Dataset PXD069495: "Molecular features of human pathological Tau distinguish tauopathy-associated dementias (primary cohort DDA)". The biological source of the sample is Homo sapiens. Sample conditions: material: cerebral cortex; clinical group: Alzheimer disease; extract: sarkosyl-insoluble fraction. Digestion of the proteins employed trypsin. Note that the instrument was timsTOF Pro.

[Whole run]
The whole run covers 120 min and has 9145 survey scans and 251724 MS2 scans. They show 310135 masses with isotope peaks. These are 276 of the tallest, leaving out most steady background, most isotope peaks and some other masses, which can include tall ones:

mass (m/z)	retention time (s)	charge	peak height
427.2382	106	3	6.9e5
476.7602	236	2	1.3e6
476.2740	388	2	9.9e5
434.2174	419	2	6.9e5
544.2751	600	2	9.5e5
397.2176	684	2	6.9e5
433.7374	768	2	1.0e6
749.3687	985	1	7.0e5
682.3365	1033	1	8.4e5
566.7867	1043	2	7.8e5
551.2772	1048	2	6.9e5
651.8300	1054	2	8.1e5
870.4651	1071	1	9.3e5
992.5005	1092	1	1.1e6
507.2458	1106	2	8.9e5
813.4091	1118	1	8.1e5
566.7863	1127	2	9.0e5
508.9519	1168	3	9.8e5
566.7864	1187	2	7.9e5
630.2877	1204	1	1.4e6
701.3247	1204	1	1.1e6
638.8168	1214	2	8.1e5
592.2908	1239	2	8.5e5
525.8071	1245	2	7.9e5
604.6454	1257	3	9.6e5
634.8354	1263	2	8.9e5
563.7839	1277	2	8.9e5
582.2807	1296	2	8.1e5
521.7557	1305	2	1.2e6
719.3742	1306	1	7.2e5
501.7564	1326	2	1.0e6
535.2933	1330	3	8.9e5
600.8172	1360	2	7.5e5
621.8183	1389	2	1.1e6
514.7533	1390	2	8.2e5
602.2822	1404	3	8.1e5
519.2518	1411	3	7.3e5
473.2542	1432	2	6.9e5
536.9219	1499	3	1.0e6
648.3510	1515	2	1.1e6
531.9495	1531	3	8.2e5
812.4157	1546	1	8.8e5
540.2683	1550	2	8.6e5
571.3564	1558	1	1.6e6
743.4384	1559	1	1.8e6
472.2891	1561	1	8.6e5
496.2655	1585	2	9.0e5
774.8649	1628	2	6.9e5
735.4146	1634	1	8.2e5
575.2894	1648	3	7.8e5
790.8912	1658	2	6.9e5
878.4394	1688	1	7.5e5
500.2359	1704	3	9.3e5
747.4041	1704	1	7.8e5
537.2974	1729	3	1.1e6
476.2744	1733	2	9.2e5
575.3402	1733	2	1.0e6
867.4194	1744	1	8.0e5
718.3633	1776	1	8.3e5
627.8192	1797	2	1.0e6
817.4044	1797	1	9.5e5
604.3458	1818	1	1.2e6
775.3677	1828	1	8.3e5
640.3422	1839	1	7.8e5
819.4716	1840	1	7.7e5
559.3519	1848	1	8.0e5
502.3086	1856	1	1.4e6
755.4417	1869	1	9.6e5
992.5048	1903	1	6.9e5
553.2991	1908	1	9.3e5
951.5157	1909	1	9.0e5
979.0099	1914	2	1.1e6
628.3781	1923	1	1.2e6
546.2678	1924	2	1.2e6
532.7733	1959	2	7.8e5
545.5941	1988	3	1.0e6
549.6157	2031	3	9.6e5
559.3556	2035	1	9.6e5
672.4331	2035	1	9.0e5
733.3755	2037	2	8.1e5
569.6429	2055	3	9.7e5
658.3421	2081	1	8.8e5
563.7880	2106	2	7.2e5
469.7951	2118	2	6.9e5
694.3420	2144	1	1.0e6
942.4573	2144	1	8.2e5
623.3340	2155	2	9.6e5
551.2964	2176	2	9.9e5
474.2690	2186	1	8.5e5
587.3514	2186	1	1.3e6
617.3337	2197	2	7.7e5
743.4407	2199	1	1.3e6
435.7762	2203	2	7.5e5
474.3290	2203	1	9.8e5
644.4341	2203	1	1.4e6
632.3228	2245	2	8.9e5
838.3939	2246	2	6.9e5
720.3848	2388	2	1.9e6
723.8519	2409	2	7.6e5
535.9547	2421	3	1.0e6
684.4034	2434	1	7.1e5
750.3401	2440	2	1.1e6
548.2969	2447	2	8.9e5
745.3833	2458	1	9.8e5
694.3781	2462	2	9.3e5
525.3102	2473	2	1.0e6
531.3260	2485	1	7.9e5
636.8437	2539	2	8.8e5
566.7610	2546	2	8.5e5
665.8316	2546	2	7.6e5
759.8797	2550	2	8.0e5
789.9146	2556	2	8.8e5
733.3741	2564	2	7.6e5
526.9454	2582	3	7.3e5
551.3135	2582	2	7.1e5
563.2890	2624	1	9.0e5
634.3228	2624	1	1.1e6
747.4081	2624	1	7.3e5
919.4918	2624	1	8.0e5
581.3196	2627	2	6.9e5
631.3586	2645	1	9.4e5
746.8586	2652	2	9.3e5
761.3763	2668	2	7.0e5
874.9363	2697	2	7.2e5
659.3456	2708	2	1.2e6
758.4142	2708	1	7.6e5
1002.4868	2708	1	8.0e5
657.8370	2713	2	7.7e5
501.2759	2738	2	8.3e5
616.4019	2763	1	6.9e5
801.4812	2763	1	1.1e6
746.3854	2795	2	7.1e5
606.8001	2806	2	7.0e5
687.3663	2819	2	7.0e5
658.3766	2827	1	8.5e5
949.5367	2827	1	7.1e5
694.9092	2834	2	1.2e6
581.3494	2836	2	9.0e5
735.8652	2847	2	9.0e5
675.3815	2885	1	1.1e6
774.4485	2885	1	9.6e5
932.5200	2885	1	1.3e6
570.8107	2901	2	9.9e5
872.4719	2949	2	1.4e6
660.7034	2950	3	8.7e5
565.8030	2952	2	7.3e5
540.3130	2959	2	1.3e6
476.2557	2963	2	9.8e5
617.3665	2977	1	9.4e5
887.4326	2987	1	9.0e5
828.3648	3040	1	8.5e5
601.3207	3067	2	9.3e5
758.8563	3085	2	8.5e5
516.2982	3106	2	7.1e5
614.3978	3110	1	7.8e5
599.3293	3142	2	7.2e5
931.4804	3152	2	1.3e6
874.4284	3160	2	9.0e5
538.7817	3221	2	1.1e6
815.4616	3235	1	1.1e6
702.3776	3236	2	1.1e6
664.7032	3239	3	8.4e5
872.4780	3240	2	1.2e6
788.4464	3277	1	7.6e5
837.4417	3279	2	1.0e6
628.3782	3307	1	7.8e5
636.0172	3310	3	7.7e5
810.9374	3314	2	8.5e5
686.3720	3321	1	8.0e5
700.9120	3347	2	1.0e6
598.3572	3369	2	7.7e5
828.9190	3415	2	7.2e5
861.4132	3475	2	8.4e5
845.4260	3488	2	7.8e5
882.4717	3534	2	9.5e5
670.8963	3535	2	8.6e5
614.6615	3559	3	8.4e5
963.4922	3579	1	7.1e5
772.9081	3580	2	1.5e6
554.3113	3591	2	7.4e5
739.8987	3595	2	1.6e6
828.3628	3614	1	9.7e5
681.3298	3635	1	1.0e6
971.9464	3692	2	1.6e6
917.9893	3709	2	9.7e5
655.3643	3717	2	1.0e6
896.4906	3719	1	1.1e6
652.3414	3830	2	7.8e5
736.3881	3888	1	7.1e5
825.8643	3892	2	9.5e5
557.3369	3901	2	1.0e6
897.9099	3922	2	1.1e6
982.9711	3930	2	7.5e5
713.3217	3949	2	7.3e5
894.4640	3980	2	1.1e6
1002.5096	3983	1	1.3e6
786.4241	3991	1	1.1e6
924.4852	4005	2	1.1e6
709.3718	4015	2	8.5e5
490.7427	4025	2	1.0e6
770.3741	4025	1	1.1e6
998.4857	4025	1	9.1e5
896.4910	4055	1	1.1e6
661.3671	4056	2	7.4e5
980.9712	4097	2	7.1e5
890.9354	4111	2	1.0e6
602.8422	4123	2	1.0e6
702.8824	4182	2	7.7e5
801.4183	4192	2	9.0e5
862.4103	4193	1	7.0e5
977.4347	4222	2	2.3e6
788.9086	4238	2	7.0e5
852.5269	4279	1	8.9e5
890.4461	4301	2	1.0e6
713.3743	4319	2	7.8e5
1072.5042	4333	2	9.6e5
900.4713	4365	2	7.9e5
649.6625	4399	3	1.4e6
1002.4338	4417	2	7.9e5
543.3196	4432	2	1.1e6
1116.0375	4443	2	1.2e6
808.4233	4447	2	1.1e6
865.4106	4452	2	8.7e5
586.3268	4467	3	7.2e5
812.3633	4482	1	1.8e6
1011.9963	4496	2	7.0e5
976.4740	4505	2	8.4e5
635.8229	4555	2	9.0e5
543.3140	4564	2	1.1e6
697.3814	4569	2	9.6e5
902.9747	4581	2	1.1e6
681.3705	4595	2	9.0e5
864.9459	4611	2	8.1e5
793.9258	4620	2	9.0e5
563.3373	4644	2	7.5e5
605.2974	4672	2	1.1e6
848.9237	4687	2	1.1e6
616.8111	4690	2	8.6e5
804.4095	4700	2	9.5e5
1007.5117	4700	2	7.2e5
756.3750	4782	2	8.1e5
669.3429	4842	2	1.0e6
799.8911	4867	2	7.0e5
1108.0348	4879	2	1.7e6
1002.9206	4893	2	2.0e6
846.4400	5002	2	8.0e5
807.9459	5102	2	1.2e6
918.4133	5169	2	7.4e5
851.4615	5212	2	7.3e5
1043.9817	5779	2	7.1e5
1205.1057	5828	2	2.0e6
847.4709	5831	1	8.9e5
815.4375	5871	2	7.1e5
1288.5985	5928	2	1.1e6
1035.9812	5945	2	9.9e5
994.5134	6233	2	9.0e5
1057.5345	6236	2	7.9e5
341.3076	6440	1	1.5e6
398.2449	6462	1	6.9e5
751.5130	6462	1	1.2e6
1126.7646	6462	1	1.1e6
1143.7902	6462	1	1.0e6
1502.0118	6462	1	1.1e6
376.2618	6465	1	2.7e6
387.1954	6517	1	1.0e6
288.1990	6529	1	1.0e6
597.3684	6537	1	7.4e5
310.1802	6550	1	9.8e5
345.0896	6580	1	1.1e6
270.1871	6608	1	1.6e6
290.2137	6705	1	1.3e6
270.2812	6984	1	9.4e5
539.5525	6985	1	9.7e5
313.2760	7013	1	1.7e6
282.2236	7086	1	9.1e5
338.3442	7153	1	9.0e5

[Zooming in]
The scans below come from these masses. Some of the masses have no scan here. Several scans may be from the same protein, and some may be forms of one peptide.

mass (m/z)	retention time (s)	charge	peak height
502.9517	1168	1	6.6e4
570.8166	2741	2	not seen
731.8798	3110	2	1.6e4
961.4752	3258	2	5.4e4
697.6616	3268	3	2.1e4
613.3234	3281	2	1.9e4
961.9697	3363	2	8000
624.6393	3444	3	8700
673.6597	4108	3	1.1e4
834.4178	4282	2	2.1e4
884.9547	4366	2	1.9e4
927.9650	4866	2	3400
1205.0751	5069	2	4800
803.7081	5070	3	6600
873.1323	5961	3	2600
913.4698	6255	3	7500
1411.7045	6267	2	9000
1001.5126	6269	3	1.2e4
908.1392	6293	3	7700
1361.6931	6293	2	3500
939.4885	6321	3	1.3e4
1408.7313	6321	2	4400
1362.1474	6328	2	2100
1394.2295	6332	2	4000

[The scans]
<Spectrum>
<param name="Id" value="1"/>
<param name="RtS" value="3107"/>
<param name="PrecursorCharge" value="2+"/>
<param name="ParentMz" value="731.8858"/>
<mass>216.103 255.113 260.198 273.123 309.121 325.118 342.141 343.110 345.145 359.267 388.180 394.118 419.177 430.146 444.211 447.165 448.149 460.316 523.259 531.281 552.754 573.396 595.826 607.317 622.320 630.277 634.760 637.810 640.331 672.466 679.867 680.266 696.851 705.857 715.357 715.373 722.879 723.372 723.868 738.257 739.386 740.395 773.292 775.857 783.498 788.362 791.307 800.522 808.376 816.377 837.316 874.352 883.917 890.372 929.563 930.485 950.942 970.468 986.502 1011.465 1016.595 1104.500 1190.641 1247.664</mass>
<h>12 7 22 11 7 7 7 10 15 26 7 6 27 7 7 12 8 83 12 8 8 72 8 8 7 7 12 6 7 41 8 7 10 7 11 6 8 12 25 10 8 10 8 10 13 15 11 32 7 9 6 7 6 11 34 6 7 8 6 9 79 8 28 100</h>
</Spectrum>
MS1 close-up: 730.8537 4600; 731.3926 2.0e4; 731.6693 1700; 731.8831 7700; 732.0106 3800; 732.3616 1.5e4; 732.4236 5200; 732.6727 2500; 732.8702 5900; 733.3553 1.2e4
Top hit: SQGC(pam)SEQVLTVLK - 0.99
Peak identities: 255.113 = b3-H2O, 260.198 = y2, 273.123 = b3, 359.267 = y3, 430.146 = b4-NH3, 444.211 = int(SEQV), 447.165 = b4, 448.149 = int(GC(pam)SE), 460.316 = y4, 573.396 = y5, 595.826 = y10(2+), 672.466 = y6, 722.879 = prec-H2O(2+), 723.372 = prec-NH3(2+), 773.292 = b7-H2O, 783.498 = y7-NH3, 791.307 = b7, 800.522 = y7, 890.372 = b8, 929.563 = y8, 1016.595 = y9, 1104.500 = b10, 1190.641 = y10, 1247.664 = y11

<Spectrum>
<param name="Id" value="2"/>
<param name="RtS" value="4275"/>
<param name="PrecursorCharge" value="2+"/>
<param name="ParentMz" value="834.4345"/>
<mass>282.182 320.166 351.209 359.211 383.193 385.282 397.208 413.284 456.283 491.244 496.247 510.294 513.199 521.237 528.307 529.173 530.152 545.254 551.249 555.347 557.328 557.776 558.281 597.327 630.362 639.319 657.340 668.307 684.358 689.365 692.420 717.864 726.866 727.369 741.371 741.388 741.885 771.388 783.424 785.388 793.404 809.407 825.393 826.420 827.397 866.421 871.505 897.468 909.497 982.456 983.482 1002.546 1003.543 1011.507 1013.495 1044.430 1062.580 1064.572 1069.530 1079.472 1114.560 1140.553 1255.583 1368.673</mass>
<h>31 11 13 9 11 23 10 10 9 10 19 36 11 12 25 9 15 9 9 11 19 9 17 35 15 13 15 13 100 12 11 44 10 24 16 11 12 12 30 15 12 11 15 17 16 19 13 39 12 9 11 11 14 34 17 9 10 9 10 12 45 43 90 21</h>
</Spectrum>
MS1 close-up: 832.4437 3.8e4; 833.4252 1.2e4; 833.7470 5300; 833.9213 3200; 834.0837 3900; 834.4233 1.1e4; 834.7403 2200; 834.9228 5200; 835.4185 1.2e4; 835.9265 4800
Top hit: VSLLDENNVSSYLSK - 0.99
Peak identities: 282.182 = b3-H2O, 385.282 = a4, 413.284 = b4, 510.294 = y4, 528.307 = b5, 597.327 = y5, 657.340 = b6, 684.358 = y6, 741.371 = y13(2+), 771.388 = b7, 783.424 = y7, 897.468 = y8, 1011.507 = y9, 1140.553 = y10, 1255.583 = y11, 1368.673 = y12

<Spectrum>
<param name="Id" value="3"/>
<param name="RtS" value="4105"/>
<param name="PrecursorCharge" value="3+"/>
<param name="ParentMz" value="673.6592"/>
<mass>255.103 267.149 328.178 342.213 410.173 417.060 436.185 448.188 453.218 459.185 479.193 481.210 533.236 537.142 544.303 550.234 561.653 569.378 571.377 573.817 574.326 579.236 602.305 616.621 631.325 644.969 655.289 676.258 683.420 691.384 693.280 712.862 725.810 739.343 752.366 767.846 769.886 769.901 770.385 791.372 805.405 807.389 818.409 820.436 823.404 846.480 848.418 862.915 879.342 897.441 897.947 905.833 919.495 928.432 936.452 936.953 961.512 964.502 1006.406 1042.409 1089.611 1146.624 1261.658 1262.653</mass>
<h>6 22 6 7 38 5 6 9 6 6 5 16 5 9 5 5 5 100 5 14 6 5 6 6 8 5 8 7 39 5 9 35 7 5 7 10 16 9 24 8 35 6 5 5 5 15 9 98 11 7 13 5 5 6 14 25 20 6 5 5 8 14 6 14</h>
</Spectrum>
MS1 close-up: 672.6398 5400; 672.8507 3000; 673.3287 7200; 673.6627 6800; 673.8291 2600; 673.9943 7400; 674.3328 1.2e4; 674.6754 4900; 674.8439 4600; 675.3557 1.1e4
Top hit: FFDANYDGKDYNPLLAR - 0.99
Peak identities: 267.149 = a2, 342.213 = y6(2+), 410.173 = b3, 481.210 = b4, 569.378 = y5, 573.817 = y10(2+), 631.325 = y11(2+), 683.420 = y6, 712.862 = y12(2+), 725.810 = b12(2+), 769.886 = y13(2+), 770.385 = y13(2+) M+1, 805.405 = y14(2+), 846.480 = y7, 862.915 = y15(2+), 936.452 = y16(2+), 936.953 = y16(2+) M+1, 961.512 = y8, 1089.611 = y9, 1146.624 = y10, 1261.658 = y11

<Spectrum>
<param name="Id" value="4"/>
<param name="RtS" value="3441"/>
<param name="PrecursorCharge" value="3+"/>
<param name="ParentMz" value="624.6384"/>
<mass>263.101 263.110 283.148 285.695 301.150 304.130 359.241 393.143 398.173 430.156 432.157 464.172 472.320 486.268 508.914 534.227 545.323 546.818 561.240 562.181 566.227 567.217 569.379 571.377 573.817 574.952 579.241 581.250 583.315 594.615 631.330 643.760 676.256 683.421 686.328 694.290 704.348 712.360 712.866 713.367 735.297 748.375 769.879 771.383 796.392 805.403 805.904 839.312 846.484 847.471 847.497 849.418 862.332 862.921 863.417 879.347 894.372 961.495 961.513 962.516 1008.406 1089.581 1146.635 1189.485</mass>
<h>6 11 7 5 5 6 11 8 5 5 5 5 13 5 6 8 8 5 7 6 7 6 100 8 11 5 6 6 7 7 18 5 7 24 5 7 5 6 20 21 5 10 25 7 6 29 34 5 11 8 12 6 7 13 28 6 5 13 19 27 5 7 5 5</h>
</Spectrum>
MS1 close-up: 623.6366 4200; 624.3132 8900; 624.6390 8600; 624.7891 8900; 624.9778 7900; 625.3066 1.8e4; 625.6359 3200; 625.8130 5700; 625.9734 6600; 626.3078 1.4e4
Compared with scan 3, this peptide measures about 147.06 Da lighter. The peaks in common include scan 3's y8, y10, y10(2+), y11(2+), y12(2+), y13(2+), y14(2+) and y15(2+).
Top hit: FDANYDGKDYNPLLAR - 0.99
Peak identities: 263.101 = b2, 301.150 = int(DGK), 359.241 = y3, 393.143 = int(NYD), 472.320 = y4, 569.379 = y5, 573.817 = y10(2+), 631.330 = y11(2+), 643.760 = b11-NH3(2+), 683.421 = y6, 704.348 = y12-NH3(2+), 712.866 = y12(2+), 713.367 = y12(2+) M+1, 769.879 = y13(2+), 796.392 = y14-H2O(2+), 805.403 = y14(2+), 805.904 = y14(2+) M+1, 846.484 = y7, 862.921 = y15(2+), 894.372 = b8-NH3, 961.513 = y8, 1008.406 = b9-H2O, 1146.635 = y10, 1189.485 = b10

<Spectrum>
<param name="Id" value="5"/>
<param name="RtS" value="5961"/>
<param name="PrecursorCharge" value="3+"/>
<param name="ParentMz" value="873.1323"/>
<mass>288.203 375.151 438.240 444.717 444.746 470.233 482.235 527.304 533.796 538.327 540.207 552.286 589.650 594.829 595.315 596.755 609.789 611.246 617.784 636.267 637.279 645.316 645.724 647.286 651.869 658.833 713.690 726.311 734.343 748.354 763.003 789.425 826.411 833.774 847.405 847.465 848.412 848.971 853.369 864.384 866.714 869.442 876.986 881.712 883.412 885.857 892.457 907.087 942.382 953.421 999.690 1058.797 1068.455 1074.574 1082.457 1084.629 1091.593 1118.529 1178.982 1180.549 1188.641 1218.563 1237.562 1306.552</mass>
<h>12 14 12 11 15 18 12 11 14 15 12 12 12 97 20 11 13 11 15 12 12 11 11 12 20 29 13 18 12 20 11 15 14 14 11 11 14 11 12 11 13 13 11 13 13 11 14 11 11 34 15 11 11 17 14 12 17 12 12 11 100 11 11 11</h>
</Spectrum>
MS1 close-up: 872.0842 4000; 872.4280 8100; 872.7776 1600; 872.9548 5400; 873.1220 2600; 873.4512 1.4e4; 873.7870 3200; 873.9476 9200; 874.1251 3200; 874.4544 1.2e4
Top hit: DQVEYLVQQNVIPPFC(pam)NLLSVK - 0.60 or other - 0.40
Peak identities: 470.233 = int(VQQN), 594.829 = y10(2+), 748.354 = b6, 847.405 = b7, 847.465 = y7, 876.986 = y15-H2O(2+), 1074.574 = y9-NH3, 1091.593 = y9, 1188.641 = y10

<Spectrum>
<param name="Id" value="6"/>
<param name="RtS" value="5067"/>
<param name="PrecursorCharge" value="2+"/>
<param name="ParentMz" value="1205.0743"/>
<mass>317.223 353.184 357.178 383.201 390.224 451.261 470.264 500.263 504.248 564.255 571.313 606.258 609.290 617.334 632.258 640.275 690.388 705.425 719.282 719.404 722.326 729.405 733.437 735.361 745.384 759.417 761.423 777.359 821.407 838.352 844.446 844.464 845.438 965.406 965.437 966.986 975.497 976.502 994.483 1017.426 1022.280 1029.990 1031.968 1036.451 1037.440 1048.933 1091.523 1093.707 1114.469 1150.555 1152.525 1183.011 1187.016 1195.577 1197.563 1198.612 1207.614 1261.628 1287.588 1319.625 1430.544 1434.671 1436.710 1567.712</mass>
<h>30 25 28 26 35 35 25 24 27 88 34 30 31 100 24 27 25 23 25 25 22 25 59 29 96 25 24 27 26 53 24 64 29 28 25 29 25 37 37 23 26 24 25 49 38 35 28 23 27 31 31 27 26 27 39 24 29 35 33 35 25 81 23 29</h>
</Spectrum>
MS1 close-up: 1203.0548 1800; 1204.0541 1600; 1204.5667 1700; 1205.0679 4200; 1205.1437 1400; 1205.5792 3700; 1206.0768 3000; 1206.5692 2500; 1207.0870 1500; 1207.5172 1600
Top hit: VEQLFQVMN(deam)GILAQDSAC(pam)SQR - 0.98
Peak identities: 357.178 = b3, 470.264 = b4, 564.255 = y4, 617.334 = b5, 722.326 = y6, 745.384 = b6, 844.464 = b7, 965.406 = y8, 975.497 = b8, 1036.451 = y9, 1319.625 = y12, 1434.671 = y13

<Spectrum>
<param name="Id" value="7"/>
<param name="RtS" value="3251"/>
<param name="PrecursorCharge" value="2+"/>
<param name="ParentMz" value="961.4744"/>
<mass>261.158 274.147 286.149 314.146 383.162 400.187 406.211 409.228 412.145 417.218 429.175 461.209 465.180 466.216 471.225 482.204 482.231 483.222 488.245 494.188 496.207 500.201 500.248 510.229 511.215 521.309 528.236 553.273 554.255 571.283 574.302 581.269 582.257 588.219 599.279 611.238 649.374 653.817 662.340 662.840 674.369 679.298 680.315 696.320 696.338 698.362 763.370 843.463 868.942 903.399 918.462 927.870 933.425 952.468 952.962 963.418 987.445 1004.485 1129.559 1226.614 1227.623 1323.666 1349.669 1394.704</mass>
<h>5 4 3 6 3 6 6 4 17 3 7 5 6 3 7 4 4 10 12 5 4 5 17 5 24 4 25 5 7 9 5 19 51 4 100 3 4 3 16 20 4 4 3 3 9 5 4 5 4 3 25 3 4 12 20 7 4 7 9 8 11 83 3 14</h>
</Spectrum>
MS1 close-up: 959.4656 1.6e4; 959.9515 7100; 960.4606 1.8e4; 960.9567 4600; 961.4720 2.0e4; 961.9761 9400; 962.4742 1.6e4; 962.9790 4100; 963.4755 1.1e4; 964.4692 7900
Top hit: QGQDVAPPPNPGDQIFNK - 0.99
Peak identities: 261.158 = y2, 286.149 = a3, 314.146 = b3, 400.187 = int(GQDV), 406.211 = int(PPPN), 412.145 = b4-NH3, 429.175 = b4, 500.248 = a5, 510.229 = b5-H2O, 511.215 = b5-NH3, 521.309 = y4, 528.236 = b5, 571.283 = a6, 581.269 = b6-H2O, 582.257 = b6-NH3, 599.279 = b6, 649.374 = y5, 653.817 = y12-NH3(2+), 662.340 = y12(2+), 662.840 = y12(2+) M+1, 679.298 = b7-NH3, 696.338 = b7, 868.942 = y16(2+), 918.462 = y8, 952.468 = prec-H2O(2+), 952.962 = prec-NH3(2+), 987.445 = b10-NH3, 1004.485 = b10, 1129.559 = y10, 1226.614 = y11, 1227.623 = y11 M+1, 1323.666 = y12, 1394.704 = y13

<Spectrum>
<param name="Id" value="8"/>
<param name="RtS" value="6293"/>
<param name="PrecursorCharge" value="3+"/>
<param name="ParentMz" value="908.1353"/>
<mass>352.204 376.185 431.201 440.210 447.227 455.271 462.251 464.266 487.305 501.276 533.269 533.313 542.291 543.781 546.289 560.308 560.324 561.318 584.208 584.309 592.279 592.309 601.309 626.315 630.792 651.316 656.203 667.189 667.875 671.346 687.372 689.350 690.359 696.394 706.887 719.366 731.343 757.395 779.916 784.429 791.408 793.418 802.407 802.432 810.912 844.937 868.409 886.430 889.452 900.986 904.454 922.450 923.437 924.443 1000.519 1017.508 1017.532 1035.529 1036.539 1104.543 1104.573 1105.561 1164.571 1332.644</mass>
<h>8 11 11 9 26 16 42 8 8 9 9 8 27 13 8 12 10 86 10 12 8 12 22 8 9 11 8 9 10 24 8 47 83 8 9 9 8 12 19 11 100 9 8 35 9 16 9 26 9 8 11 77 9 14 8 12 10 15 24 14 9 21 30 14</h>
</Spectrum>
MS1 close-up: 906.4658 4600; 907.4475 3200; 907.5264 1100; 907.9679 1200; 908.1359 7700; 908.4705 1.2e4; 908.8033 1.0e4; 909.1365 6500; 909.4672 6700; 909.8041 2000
Top hit: FLDALELSQSPMLLELMTEVLC(pam)R - 0.99
Peak identities: 376.185 = b3, 447.227 = b4, 455.271 = int(PMLL), 462.251 = y3, 542.291 = b5-H2O, 560.308 = b5, 561.318 = y4, 584.309 = int(PMLLE), 671.346 = b6-H2O, 689.350 = b6, 690.359 = y5, 784.429 = b7-H2O, 791.408 = y6, 802.432 = b7, 922.450 = y7, 1017.532 = b9, 1035.529 = y8, 1104.543 = b10, 1164.571 = y9, 1332.644 = b12

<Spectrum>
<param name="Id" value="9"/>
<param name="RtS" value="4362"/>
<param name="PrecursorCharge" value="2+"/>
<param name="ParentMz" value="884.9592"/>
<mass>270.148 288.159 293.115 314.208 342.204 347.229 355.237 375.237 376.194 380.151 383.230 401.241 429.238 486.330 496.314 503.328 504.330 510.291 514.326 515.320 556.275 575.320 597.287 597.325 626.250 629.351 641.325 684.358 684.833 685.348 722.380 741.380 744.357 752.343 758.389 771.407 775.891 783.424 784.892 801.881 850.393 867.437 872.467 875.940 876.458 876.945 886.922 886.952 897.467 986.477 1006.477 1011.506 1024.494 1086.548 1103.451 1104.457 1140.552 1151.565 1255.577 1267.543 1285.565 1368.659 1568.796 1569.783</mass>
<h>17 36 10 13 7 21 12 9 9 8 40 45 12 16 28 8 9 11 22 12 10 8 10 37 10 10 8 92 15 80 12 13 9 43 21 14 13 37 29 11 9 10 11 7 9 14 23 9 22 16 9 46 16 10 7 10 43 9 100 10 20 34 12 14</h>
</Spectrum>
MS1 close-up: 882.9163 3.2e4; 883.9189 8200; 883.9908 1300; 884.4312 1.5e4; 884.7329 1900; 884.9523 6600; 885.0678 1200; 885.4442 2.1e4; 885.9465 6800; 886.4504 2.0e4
Compared with scan 2, the neutral mass is about 101.05 Da heavier. The peaks in common include that scan's y6, y7, y8, y9, y10, y11, y12 and y13(2+). Moved by the same mass: that scan's b4 to 514.326 (b5 here), b5 to 629.351 (b6 here), b6 to 758.389 (b7 here).
Top hit: TVSLLDENNVSSYLSK - 0.99
Peak identities: 270.148 = b3-H2O, 288.159 = b3, 314.208 = int(SLL), 342.204 = int(LLD), 347.229 = y3, 383.230 = b4-H2O, 401.241 = b4, 486.330 = a5, 496.314 = b5-H2O, 510.291 = y4, 514.326 = b5, 597.325 = y5, 629.351 = b6, 684.358 = y6, 684.833 = y12(2+), 741.380 = y13(2+), 758.389 = b7, 775.891 = y14-H2O(2+), 783.424 = y7, 784.892 = y14(2+), 875.940 = prec-H2O(2+), 897.467 = y8, 986.477 = b9, 1011.506 = y9, 1140.552 = y10, 1255.577 = y11, 1368.659 = y12, 1568.796 = y14

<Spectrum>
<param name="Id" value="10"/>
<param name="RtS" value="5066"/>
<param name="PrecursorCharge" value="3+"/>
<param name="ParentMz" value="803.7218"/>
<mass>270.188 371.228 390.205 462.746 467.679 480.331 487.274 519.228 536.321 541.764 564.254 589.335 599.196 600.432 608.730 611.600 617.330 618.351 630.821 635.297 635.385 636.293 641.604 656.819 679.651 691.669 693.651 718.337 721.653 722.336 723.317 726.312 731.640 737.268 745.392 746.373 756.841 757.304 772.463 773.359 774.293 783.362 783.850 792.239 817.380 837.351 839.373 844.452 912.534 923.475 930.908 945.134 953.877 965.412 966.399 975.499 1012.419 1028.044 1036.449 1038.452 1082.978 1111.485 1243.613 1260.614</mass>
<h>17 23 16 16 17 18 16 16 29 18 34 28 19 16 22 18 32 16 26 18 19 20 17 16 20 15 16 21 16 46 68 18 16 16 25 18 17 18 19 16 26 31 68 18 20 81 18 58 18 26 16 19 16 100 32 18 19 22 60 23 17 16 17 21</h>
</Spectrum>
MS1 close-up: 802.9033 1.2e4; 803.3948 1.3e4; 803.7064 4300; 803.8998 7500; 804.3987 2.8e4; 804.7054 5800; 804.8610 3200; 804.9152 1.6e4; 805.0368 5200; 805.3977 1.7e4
The same neutral mass as scan 6, in a different charge state and at about the same time. The peaks in common include scan 6's b5, b6, b7, b8, y4, y6, y8 and y9.
Top hit: VEQLFQVMN(deam)GILAQDSAC(pam)SQR - 0.95
Peak identities: 390.205 = y3, 564.254 = y4, 589.335 = a5, 617.330 = b5, 635.297 = y5, 722.336 = y6, 745.392 = b6, 783.362 = y14(2+), 837.351 = y7, 844.452 = b7, 965.412 = y8, 975.499 = b8, 1036.449 = y9, 1243.613 = b11-NH3, 1260.614 = b11

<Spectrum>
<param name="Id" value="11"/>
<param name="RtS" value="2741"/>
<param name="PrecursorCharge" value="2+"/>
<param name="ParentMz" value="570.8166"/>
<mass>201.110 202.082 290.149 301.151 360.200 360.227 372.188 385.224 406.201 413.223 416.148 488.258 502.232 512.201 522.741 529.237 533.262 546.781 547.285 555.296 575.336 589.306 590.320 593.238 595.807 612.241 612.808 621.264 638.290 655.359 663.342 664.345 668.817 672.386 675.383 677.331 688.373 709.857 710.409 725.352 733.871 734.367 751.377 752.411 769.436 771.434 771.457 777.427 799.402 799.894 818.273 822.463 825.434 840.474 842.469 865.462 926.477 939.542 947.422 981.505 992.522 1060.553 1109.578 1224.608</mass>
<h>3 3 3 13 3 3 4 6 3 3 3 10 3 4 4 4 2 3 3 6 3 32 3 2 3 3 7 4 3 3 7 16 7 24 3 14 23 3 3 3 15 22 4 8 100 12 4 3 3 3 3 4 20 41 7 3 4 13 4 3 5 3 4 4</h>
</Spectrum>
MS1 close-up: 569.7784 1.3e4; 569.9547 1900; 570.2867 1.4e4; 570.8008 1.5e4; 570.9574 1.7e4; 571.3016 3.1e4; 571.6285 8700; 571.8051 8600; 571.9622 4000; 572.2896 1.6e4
Top hit: SNVAPPC(pam)ILR - 0.99
Peak identities: 202.082 = b2, 301.151 = b3, 372.188 = b4, 385.224 = y6(2+), 575.336 = y4, 655.359 = y5-NH3, 672.386 = y5, 752.411 = y6-NH3, 769.436 = y6, 840.474 = y7, 939.542 = y8

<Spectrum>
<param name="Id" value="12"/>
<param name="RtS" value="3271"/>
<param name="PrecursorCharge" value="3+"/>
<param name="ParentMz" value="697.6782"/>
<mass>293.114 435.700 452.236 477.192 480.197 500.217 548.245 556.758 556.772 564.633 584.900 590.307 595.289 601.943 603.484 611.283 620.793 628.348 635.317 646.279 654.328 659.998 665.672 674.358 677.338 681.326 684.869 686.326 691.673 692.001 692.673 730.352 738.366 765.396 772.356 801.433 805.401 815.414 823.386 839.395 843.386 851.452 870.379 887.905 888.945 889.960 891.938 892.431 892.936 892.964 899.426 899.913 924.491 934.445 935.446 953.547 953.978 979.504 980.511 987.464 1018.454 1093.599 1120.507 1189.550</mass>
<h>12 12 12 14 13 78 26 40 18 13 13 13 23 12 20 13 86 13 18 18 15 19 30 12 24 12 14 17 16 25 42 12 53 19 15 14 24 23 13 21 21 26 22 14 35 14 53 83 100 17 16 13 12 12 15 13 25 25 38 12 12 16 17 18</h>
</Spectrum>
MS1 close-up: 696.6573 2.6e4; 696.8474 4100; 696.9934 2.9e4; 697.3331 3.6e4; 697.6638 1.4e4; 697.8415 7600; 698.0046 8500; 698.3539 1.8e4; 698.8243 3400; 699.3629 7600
Top hit: NAEFDRHEIQIYEEVAK - 0.99
Peak identities: 435.700 = b7(2+), 500.217 = b8(2+), 548.245 = b9-NH3(2+), 556.758 = b9(2+), 620.793 = b10(2+), 677.338 = b11(2+), 691.673 = prec-H2O(3+), 692.001 = prec-NH3(3+), 738.366 = y6, 815.414 = y13(2+), 823.386 = b13(2+), 851.452 = y7, 870.379 = b7, 887.905 = b14(2+), 888.945 = y14(2+), 979.504 = y8

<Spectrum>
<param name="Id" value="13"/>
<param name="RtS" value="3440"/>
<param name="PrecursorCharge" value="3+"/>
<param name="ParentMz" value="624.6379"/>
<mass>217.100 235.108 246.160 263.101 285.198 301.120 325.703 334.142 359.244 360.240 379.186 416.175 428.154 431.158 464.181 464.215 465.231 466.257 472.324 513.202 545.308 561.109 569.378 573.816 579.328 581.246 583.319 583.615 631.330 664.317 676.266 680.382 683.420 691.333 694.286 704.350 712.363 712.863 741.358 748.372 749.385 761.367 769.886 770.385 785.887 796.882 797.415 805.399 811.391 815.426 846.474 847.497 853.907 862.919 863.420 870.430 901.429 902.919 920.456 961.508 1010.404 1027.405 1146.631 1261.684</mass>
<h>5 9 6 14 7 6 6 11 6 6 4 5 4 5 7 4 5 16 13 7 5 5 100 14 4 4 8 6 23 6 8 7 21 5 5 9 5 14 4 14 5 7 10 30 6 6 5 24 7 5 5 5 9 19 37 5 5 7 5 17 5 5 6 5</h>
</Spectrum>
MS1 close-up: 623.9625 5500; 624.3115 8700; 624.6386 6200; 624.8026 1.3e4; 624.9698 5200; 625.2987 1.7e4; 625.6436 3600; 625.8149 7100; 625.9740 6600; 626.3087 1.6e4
Same precursor as scan 4 and at about the same time. Recurring here: that scan's y8, y10, y10(2+), y11(2+), y12(2+), y13(2+), y14(2+) and y15(2+).
Top hit: FDANYDGKDYNPLLAR - 0.99
Peak identities: 235.108 = a2, 246.160 = y2, 263.101 = b2, 334.142 = b3, 359.244 = y3, 416.175 = int(DGKD), 431.158 = b4-NH3, 464.181 = int(DANY), 464.215 = int(YDGK), 472.324 = y4, 545.308 = y9(2+), 569.378 = y5, 573.816 = y10(2+), 631.330 = y11(2+), 683.420 = y6, 704.350 = y12-NH3(2+), 712.863 = y12(2+), 761.367 = y13-NH3(2+), 769.886 = y13(2+), 796.882 = y14-NH3(2+), 805.399 = y14(2+), 846.474 = y7, 853.907 = y15-H2O(2+), 862.919 = y15(2+), 863.420 = y15(2+) M+1, 961.508 = y8, 1146.631 = y10

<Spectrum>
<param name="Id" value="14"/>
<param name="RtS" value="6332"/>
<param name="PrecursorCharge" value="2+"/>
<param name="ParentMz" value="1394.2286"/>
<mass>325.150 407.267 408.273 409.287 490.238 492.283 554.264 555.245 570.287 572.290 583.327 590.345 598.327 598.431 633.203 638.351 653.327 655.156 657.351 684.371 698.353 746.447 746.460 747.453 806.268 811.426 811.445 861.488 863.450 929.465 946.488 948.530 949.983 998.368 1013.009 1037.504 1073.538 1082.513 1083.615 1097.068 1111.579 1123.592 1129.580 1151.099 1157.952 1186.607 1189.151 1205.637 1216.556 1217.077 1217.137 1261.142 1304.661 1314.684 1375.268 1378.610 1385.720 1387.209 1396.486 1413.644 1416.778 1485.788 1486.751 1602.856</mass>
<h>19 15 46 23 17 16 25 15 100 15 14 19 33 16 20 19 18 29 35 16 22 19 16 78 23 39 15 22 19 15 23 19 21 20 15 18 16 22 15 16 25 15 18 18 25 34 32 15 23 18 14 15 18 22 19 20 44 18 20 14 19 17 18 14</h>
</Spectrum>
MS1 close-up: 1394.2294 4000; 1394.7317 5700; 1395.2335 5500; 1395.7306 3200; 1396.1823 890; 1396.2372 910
Top hit: LDQGGVIQDFINALDQLSNPELLFK - 0.90
Peak identities: 407.267 = y3, 570.287 = b6, 746.447 = y6, 811.426 = b8, 1073.538 = b10, 1186.607 = b11, 1385.720 = prec-NH3(2+), 1416.778 = y12

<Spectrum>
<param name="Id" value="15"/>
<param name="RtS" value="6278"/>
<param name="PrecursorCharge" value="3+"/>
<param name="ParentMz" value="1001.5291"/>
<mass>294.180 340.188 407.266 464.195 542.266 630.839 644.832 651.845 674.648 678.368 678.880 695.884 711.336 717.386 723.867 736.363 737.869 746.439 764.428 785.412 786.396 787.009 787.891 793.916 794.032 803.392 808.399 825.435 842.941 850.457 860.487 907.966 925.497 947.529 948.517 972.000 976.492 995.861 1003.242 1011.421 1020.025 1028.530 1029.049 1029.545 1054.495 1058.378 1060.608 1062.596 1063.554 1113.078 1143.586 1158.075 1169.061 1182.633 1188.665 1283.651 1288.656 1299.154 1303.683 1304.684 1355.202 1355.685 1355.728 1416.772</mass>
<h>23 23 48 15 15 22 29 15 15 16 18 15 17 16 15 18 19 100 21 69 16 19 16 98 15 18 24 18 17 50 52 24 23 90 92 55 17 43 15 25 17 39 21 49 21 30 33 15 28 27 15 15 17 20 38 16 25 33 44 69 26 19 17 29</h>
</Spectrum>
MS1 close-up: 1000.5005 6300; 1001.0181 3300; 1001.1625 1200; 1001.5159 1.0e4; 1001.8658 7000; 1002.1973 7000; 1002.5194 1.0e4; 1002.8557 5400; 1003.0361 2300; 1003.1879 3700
Relative to scan 14, the neutral mass is about 215.12 Da heavier. The peaks in common include scan 14's y3, y6 and y12. Moved by the same mass: scan 14's b6 to 785.412 (b8 here), b10 to 1288.656 (b12 here).
Top hit: SKLDQGGVIQDFINALDQLSNPELLFK - 0.90
Peak identities: 294.180 = y2, 340.188 = int(PEL), 407.266 = y3, 644.832 = b12(2+), 746.439 = y6, 785.412 = b8, 793.916 = b15(2+), 850.457 = b16(2+), 860.487 = y7, 907.966 = b17(2+), 947.529 = y8, 972.000 = b18(2+), 995.861 = prec-NH3(3+), 1020.025 = b19-NH3(2+), 1028.530 = b19(2+), 1060.608 = y9, 1063.554 = b20-NH3(2+), 1188.665 = y10, 1288.656 = b12, 1303.683 = y11, 1304.684 = y11 M+1, 1355.202 = b25(2+), 1416.772 = y12

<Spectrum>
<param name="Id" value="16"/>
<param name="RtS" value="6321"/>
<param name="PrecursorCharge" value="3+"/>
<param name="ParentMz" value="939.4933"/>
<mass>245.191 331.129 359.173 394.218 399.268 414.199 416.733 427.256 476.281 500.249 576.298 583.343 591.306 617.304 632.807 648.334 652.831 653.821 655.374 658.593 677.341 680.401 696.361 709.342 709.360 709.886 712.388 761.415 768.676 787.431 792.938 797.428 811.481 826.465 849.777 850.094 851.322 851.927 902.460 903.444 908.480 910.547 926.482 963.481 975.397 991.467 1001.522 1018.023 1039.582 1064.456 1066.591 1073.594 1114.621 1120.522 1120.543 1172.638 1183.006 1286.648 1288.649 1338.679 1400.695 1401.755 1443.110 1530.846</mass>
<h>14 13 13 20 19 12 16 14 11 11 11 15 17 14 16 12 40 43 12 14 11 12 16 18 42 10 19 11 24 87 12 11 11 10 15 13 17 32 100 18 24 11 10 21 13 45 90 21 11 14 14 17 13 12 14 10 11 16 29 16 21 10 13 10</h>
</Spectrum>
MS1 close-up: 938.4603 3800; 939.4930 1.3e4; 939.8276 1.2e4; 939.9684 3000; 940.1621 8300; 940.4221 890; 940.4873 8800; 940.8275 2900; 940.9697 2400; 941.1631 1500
Top hit: FESQDTVALLEAILDGIVDPVDSTLR - 0.90
Peak identities: 394.218 = y7(2+), 427.256 = int(ALLE), 476.281 = y4, 591.306 = y5, 787.431 = y7, 902.460 = y8, 963.481 = a9, 991.467 = b9, 1001.522 = y9, 1114.621 = y10, 1286.648 = y12, 1400.695 = b13-NH3

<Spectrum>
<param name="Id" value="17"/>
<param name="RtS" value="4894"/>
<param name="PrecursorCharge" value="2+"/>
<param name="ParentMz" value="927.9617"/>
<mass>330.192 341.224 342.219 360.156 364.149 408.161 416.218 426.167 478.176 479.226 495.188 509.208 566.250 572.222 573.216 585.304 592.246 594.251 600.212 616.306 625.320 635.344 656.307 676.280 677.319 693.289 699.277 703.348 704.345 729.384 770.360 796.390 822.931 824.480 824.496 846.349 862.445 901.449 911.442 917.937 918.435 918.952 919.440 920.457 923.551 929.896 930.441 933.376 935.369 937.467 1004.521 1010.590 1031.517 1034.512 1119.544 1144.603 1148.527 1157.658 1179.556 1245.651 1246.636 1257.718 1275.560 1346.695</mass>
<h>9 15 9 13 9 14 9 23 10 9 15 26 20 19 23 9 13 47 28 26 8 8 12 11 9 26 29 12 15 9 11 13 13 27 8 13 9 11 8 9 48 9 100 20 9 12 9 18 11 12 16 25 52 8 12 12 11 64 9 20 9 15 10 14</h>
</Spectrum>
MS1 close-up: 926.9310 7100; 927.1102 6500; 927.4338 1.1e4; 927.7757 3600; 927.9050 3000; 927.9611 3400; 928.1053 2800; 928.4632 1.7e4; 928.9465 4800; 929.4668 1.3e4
Top hit: MEFTTTLLNTSPEGWK - 0.99
Peak identities: 408.161 = b3, 416.218 = int(LNTS), 509.208 = b4, 592.246 = b5-H2O, 616.306 = y5, 693.289 = b6-H2O, 703.348 = y6, 862.445 = y15(2+), 918.435 = y8, 918.952 = prec-H2O(2+), 919.440 = prec-NH3(2+), 937.467 = b8, 1031.517 = y9, 1144.603 = y10, 1245.651 = y11, 1346.695 = y12

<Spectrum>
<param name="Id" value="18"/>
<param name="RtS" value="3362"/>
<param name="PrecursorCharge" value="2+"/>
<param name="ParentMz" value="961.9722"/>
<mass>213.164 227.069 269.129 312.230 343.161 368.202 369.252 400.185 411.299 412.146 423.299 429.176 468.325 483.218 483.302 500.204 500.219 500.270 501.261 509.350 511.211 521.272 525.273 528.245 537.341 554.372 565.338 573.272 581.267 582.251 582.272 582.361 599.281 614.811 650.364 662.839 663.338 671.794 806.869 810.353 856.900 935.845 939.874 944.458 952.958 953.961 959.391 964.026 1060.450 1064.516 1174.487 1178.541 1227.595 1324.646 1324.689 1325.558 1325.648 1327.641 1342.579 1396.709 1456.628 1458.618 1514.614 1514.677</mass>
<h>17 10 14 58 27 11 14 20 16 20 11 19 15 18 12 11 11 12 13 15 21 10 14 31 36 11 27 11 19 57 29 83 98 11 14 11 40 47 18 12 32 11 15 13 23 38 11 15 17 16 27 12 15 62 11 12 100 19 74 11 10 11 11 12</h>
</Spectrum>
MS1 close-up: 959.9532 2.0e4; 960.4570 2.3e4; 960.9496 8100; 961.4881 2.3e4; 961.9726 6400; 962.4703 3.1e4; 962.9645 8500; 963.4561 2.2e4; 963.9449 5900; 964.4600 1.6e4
Top hit: QGQDVAPPPNPGDQIFN(deam)K - 0.40 or QGQDVAPPPNPGDQ(deam)IFNK - 0.05 or other - 0.55
Too few site-determining ions to place the modification firmly.
Peak identities for the leading candidate: 343.161 = int(QDV), 400.185 = int(GQDV), 412.146 = b4-NH3, 429.176 = b4, 511.211 = b5-NH3, 528.245 = b5, 581.267 = b6-H2O, 582.251 = b6-NH3, 599.281 = b6, 650.364 = y5, 662.839 = y12(2+), 952.958 = prec-H2O(2+), 1227.595 = y11, 1324.646 = y12, 1325.648 = y12 M+1

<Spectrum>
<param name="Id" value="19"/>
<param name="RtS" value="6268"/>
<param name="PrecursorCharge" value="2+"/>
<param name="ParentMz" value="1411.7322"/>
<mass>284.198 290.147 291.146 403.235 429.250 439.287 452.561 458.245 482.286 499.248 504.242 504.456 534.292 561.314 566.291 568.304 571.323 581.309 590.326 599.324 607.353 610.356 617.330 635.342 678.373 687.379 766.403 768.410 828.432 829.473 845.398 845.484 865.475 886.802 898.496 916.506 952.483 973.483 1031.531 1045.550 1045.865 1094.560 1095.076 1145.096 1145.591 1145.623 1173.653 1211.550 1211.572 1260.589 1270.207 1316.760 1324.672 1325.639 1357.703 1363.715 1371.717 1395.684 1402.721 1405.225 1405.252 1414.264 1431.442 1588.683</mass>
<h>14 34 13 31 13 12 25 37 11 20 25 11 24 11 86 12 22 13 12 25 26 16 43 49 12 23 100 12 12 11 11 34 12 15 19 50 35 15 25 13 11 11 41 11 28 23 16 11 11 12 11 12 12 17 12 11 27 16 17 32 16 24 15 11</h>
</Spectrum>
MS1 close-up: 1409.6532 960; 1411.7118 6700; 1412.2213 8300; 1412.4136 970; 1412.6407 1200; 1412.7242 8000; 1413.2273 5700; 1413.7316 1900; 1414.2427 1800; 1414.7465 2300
Top hit: LGLSYTPLAEVGLNALEEWSIYIDR - 0.90
Peak identities: 284.198 = b3, 290.147 = y2, 403.235 = y3, 534.292 = b5, 566.291 = y4, 617.330 = b6-H2O, 635.342 = b6, 766.403 = y6, 845.484 = b8, 898.496 = b9-H2O, 916.506 = b9, 952.483 = y7, 1045.550 = b10, 1094.560 = y19(2+), 1145.096 = y20(2+), 1145.591 = y20(2+) M+1, 1402.721 = prec-H2O(2+)

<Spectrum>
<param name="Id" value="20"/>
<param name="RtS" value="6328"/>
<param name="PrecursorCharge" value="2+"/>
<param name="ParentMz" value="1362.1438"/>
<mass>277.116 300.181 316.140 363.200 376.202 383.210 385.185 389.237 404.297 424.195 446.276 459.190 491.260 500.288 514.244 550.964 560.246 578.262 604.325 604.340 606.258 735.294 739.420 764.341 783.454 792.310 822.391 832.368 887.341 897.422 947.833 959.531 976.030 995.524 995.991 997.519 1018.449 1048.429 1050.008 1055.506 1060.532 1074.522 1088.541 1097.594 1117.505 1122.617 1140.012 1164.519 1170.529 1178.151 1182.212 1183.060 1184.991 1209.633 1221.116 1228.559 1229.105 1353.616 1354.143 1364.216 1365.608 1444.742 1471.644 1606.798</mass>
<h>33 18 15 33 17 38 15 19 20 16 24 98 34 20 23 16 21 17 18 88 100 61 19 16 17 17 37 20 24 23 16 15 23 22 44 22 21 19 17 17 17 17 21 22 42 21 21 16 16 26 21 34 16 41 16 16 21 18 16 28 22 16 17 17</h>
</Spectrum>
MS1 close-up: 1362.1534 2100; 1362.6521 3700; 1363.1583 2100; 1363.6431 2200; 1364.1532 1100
Top hit: (pyro)-QAEFFEPWVYSFSYELILQSTR - 0.90
Peak identities: 363.200 = y3, 383.210 = int(PWV), 459.190 = b4, 491.260 = y4, 578.262 = a5, 604.340 = y5, 606.258 = b5, 735.294 = b6, 1018.449 = b8, 1117.505 = b9, 1122.617 = y9, 1209.633 = y10, 1606.798 = y13

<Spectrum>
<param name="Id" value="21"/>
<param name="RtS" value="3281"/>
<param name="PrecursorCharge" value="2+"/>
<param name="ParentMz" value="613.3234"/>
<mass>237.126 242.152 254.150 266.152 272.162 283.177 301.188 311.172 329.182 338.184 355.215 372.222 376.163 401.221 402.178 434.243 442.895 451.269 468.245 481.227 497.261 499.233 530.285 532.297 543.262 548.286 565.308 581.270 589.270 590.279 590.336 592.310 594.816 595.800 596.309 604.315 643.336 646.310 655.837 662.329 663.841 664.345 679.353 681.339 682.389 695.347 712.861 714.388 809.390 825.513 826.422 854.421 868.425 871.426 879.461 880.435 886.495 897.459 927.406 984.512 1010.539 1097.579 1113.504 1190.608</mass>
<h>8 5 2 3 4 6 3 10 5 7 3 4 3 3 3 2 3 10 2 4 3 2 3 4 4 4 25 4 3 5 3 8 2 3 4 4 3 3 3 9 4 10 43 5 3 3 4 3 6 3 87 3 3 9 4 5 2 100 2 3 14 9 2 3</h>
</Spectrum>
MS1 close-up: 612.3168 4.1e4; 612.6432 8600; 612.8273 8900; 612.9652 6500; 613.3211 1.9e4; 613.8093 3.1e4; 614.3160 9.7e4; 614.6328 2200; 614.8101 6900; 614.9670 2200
Top hit: GASLAFNNIYR - 0.99
Peak identities: 254.150 = int(ASL-H2O), 272.162 = int(ASL), 301.188 = a4, 311.172 = b4-H2O, 329.182 = b4, 338.184 = y2, 376.163 = int(FNN), 434.243 = y3-NH3, 451.269 = y3, 497.261 = y8-NH3(2+), 548.286 = y4-NH3, 565.308 = y4, 604.315 = prec-H2O(2+), 662.329 = y5-NH3, 679.353 = y5, 809.390 = y6-NH3, 826.422 = y6, 871.426 = b9-NH3, 880.435 = y7-NH3, 897.459 = y7, 1010.539 = y8, 1097.579 = y9

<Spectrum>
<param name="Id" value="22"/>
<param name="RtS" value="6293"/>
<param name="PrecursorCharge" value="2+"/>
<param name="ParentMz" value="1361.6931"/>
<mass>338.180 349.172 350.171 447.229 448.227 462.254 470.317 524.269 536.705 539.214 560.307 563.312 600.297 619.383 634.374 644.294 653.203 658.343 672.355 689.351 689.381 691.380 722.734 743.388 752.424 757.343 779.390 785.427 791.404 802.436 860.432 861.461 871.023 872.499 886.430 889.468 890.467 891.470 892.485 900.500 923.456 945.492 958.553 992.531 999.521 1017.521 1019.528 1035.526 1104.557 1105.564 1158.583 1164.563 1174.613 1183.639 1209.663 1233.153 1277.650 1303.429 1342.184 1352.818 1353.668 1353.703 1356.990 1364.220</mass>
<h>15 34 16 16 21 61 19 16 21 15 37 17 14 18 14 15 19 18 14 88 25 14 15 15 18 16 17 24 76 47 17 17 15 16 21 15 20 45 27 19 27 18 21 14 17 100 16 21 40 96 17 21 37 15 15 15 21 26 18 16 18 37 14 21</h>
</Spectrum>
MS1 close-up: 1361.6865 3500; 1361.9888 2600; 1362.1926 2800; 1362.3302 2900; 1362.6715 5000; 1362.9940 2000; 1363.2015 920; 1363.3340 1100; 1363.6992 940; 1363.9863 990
Same neutral mass as scan 8, in a different charge state and at about the same time. Recurring here: scan 8's b6, b7, b9, b10, y3, y6, y8 and y9.
Top hit: FLDALELSQSPMLLELMTEVLC(pam)R - 0.99
Peak identities: 447.229 = b4, 462.254 = y3, 560.307 = b5, 672.355 = y5-H2O, 689.351 = b6, 791.404 = y6, 802.436 = b7, 889.468 = b8, 999.521 = b9-H2O, 1017.521 = b9, 1035.526 = y8, 1104.557 = b10, 1164.563 = y9, 1277.650 = y10

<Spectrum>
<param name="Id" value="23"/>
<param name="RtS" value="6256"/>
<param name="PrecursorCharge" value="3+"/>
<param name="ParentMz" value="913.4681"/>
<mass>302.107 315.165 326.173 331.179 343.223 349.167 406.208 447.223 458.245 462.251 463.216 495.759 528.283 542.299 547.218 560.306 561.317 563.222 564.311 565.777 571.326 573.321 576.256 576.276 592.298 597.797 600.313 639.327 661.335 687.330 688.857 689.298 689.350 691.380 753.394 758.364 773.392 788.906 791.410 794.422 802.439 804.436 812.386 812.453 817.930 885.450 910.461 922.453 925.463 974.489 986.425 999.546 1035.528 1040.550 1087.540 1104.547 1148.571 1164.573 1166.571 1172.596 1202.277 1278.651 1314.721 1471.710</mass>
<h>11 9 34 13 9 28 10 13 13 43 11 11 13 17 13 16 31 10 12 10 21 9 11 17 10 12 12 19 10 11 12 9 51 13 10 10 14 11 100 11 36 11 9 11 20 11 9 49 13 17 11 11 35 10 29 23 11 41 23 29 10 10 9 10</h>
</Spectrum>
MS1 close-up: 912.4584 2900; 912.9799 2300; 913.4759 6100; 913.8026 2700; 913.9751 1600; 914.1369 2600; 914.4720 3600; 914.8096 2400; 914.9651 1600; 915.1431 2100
Against scan 8, the neutral mass is about 16.00 Da heavier. The peaks in common include that scan's b7, b10, y3, y4, y6, y7, y8 and y9.
Top hit: FLDALELSQSPM(ox)LLELMTEVLC(pam)R - 0.99
Peak identities: 349.167 = y2, 447.223 = b4, 462.251 = y3, 542.299 = b5-H2O, 560.306 = b5, 561.317 = y4, 639.327 = y10(2+), 689.350 = b6, 773.392 = y6-H2O, 791.410 = y6, 802.439 = b7, 817.930 = y13(2+), 922.453 = y7, 925.463 = y15(2+), 1035.528 = y8, 1087.540 = b10-NH3, 1104.547 = b10, 1164.573 = y9

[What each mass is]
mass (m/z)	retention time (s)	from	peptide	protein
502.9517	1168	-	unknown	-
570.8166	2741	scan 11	SNVAPPC(pam)ILR	MAPRE3
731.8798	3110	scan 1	SQGC(pam)SEQVLTVLK	PRKDC
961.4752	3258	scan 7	QGQDVAPPPNPGDQIFNK	MAPRE3
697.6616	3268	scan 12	NAEFDRHEIQIYEEVAK	PALS2
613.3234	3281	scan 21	GASLAFNNIYR	PRKDC
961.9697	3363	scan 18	QGQDVAPPPNPGDQIFN(deam)K (only a guess)	MAPRE3, if the peptide is right
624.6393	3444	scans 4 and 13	FDANYDGKDYNPLLAR	MAPRE3
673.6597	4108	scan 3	FFDANYDGKDYNPLLAR	MAPRE3
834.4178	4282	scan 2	VSLLDENNVSSYLSK	PRKDC
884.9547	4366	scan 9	TVSLLDENNVSSYLSK	PRKDC
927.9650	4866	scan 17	MEFTTTLLNTSPEGWK	PRKDC
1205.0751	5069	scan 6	VEQLFQVMN(deam)GILAQDSAC(pam)SQR	PRKDC
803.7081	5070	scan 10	VEQLFQVMN(deam)GILAQDSAC(pam)SQR	PRKDC
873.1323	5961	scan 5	DQVEYLVQQNVIPPFC(pam)NLLSVK (uncertain)	KPNA3, if the peptide is right
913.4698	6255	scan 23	FLDALELSQSPM(ox)LLELMTEVLC(pam)R	PRKDC
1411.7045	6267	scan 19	LGLSYTPLAEVGLNALEEWSIYIDR	PRKDC
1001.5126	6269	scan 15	SKLDQGGVIQDFINALDQLSNPELLFK	PRKDC
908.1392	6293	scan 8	FLDALELSQSPMLLELMTEVLC(pam)R	PRKDC
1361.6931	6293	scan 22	FLDALELSQSPMLLELMTEVLC(pam)R	PRKDC
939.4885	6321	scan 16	FESQDTVALLEAILDGIVDPVDSTLR	PRKDC
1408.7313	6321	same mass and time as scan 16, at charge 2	FESQDTVALLEAILDGIVDPVDSTLR	PRKDC
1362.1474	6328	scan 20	(pyro)-QAEFFEPWVYSFSYELILQSTR	PRKDC
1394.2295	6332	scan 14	LDQGGVIQDFINALDQLSNPELLFK	PRKDC

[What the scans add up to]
- Scans 1, 2, 6, 8, 9, 10, 14, 15, 16, 17, 19, 20, 21, 22 and 23: 12 peptides of DNA-dependent protein kinase catalytic subunit (PRKDC, P78527). These scans cover residues 638-659, 758-782, 1001-1026, 1077-1087, 1342-1357, 1746-1768, 3290-3318, 3560-3586 and 3764-3784 of its 4128 residues.
- Scans 3, 4, 7, 11 and 13: 4 peptides of Microtubule-associated protein RP/EB family member 3 (MAPRE3, Q9UPY8). These scans cover residues 114-148 and 176-185 of its 281 residues. Scan 18 may belong here too.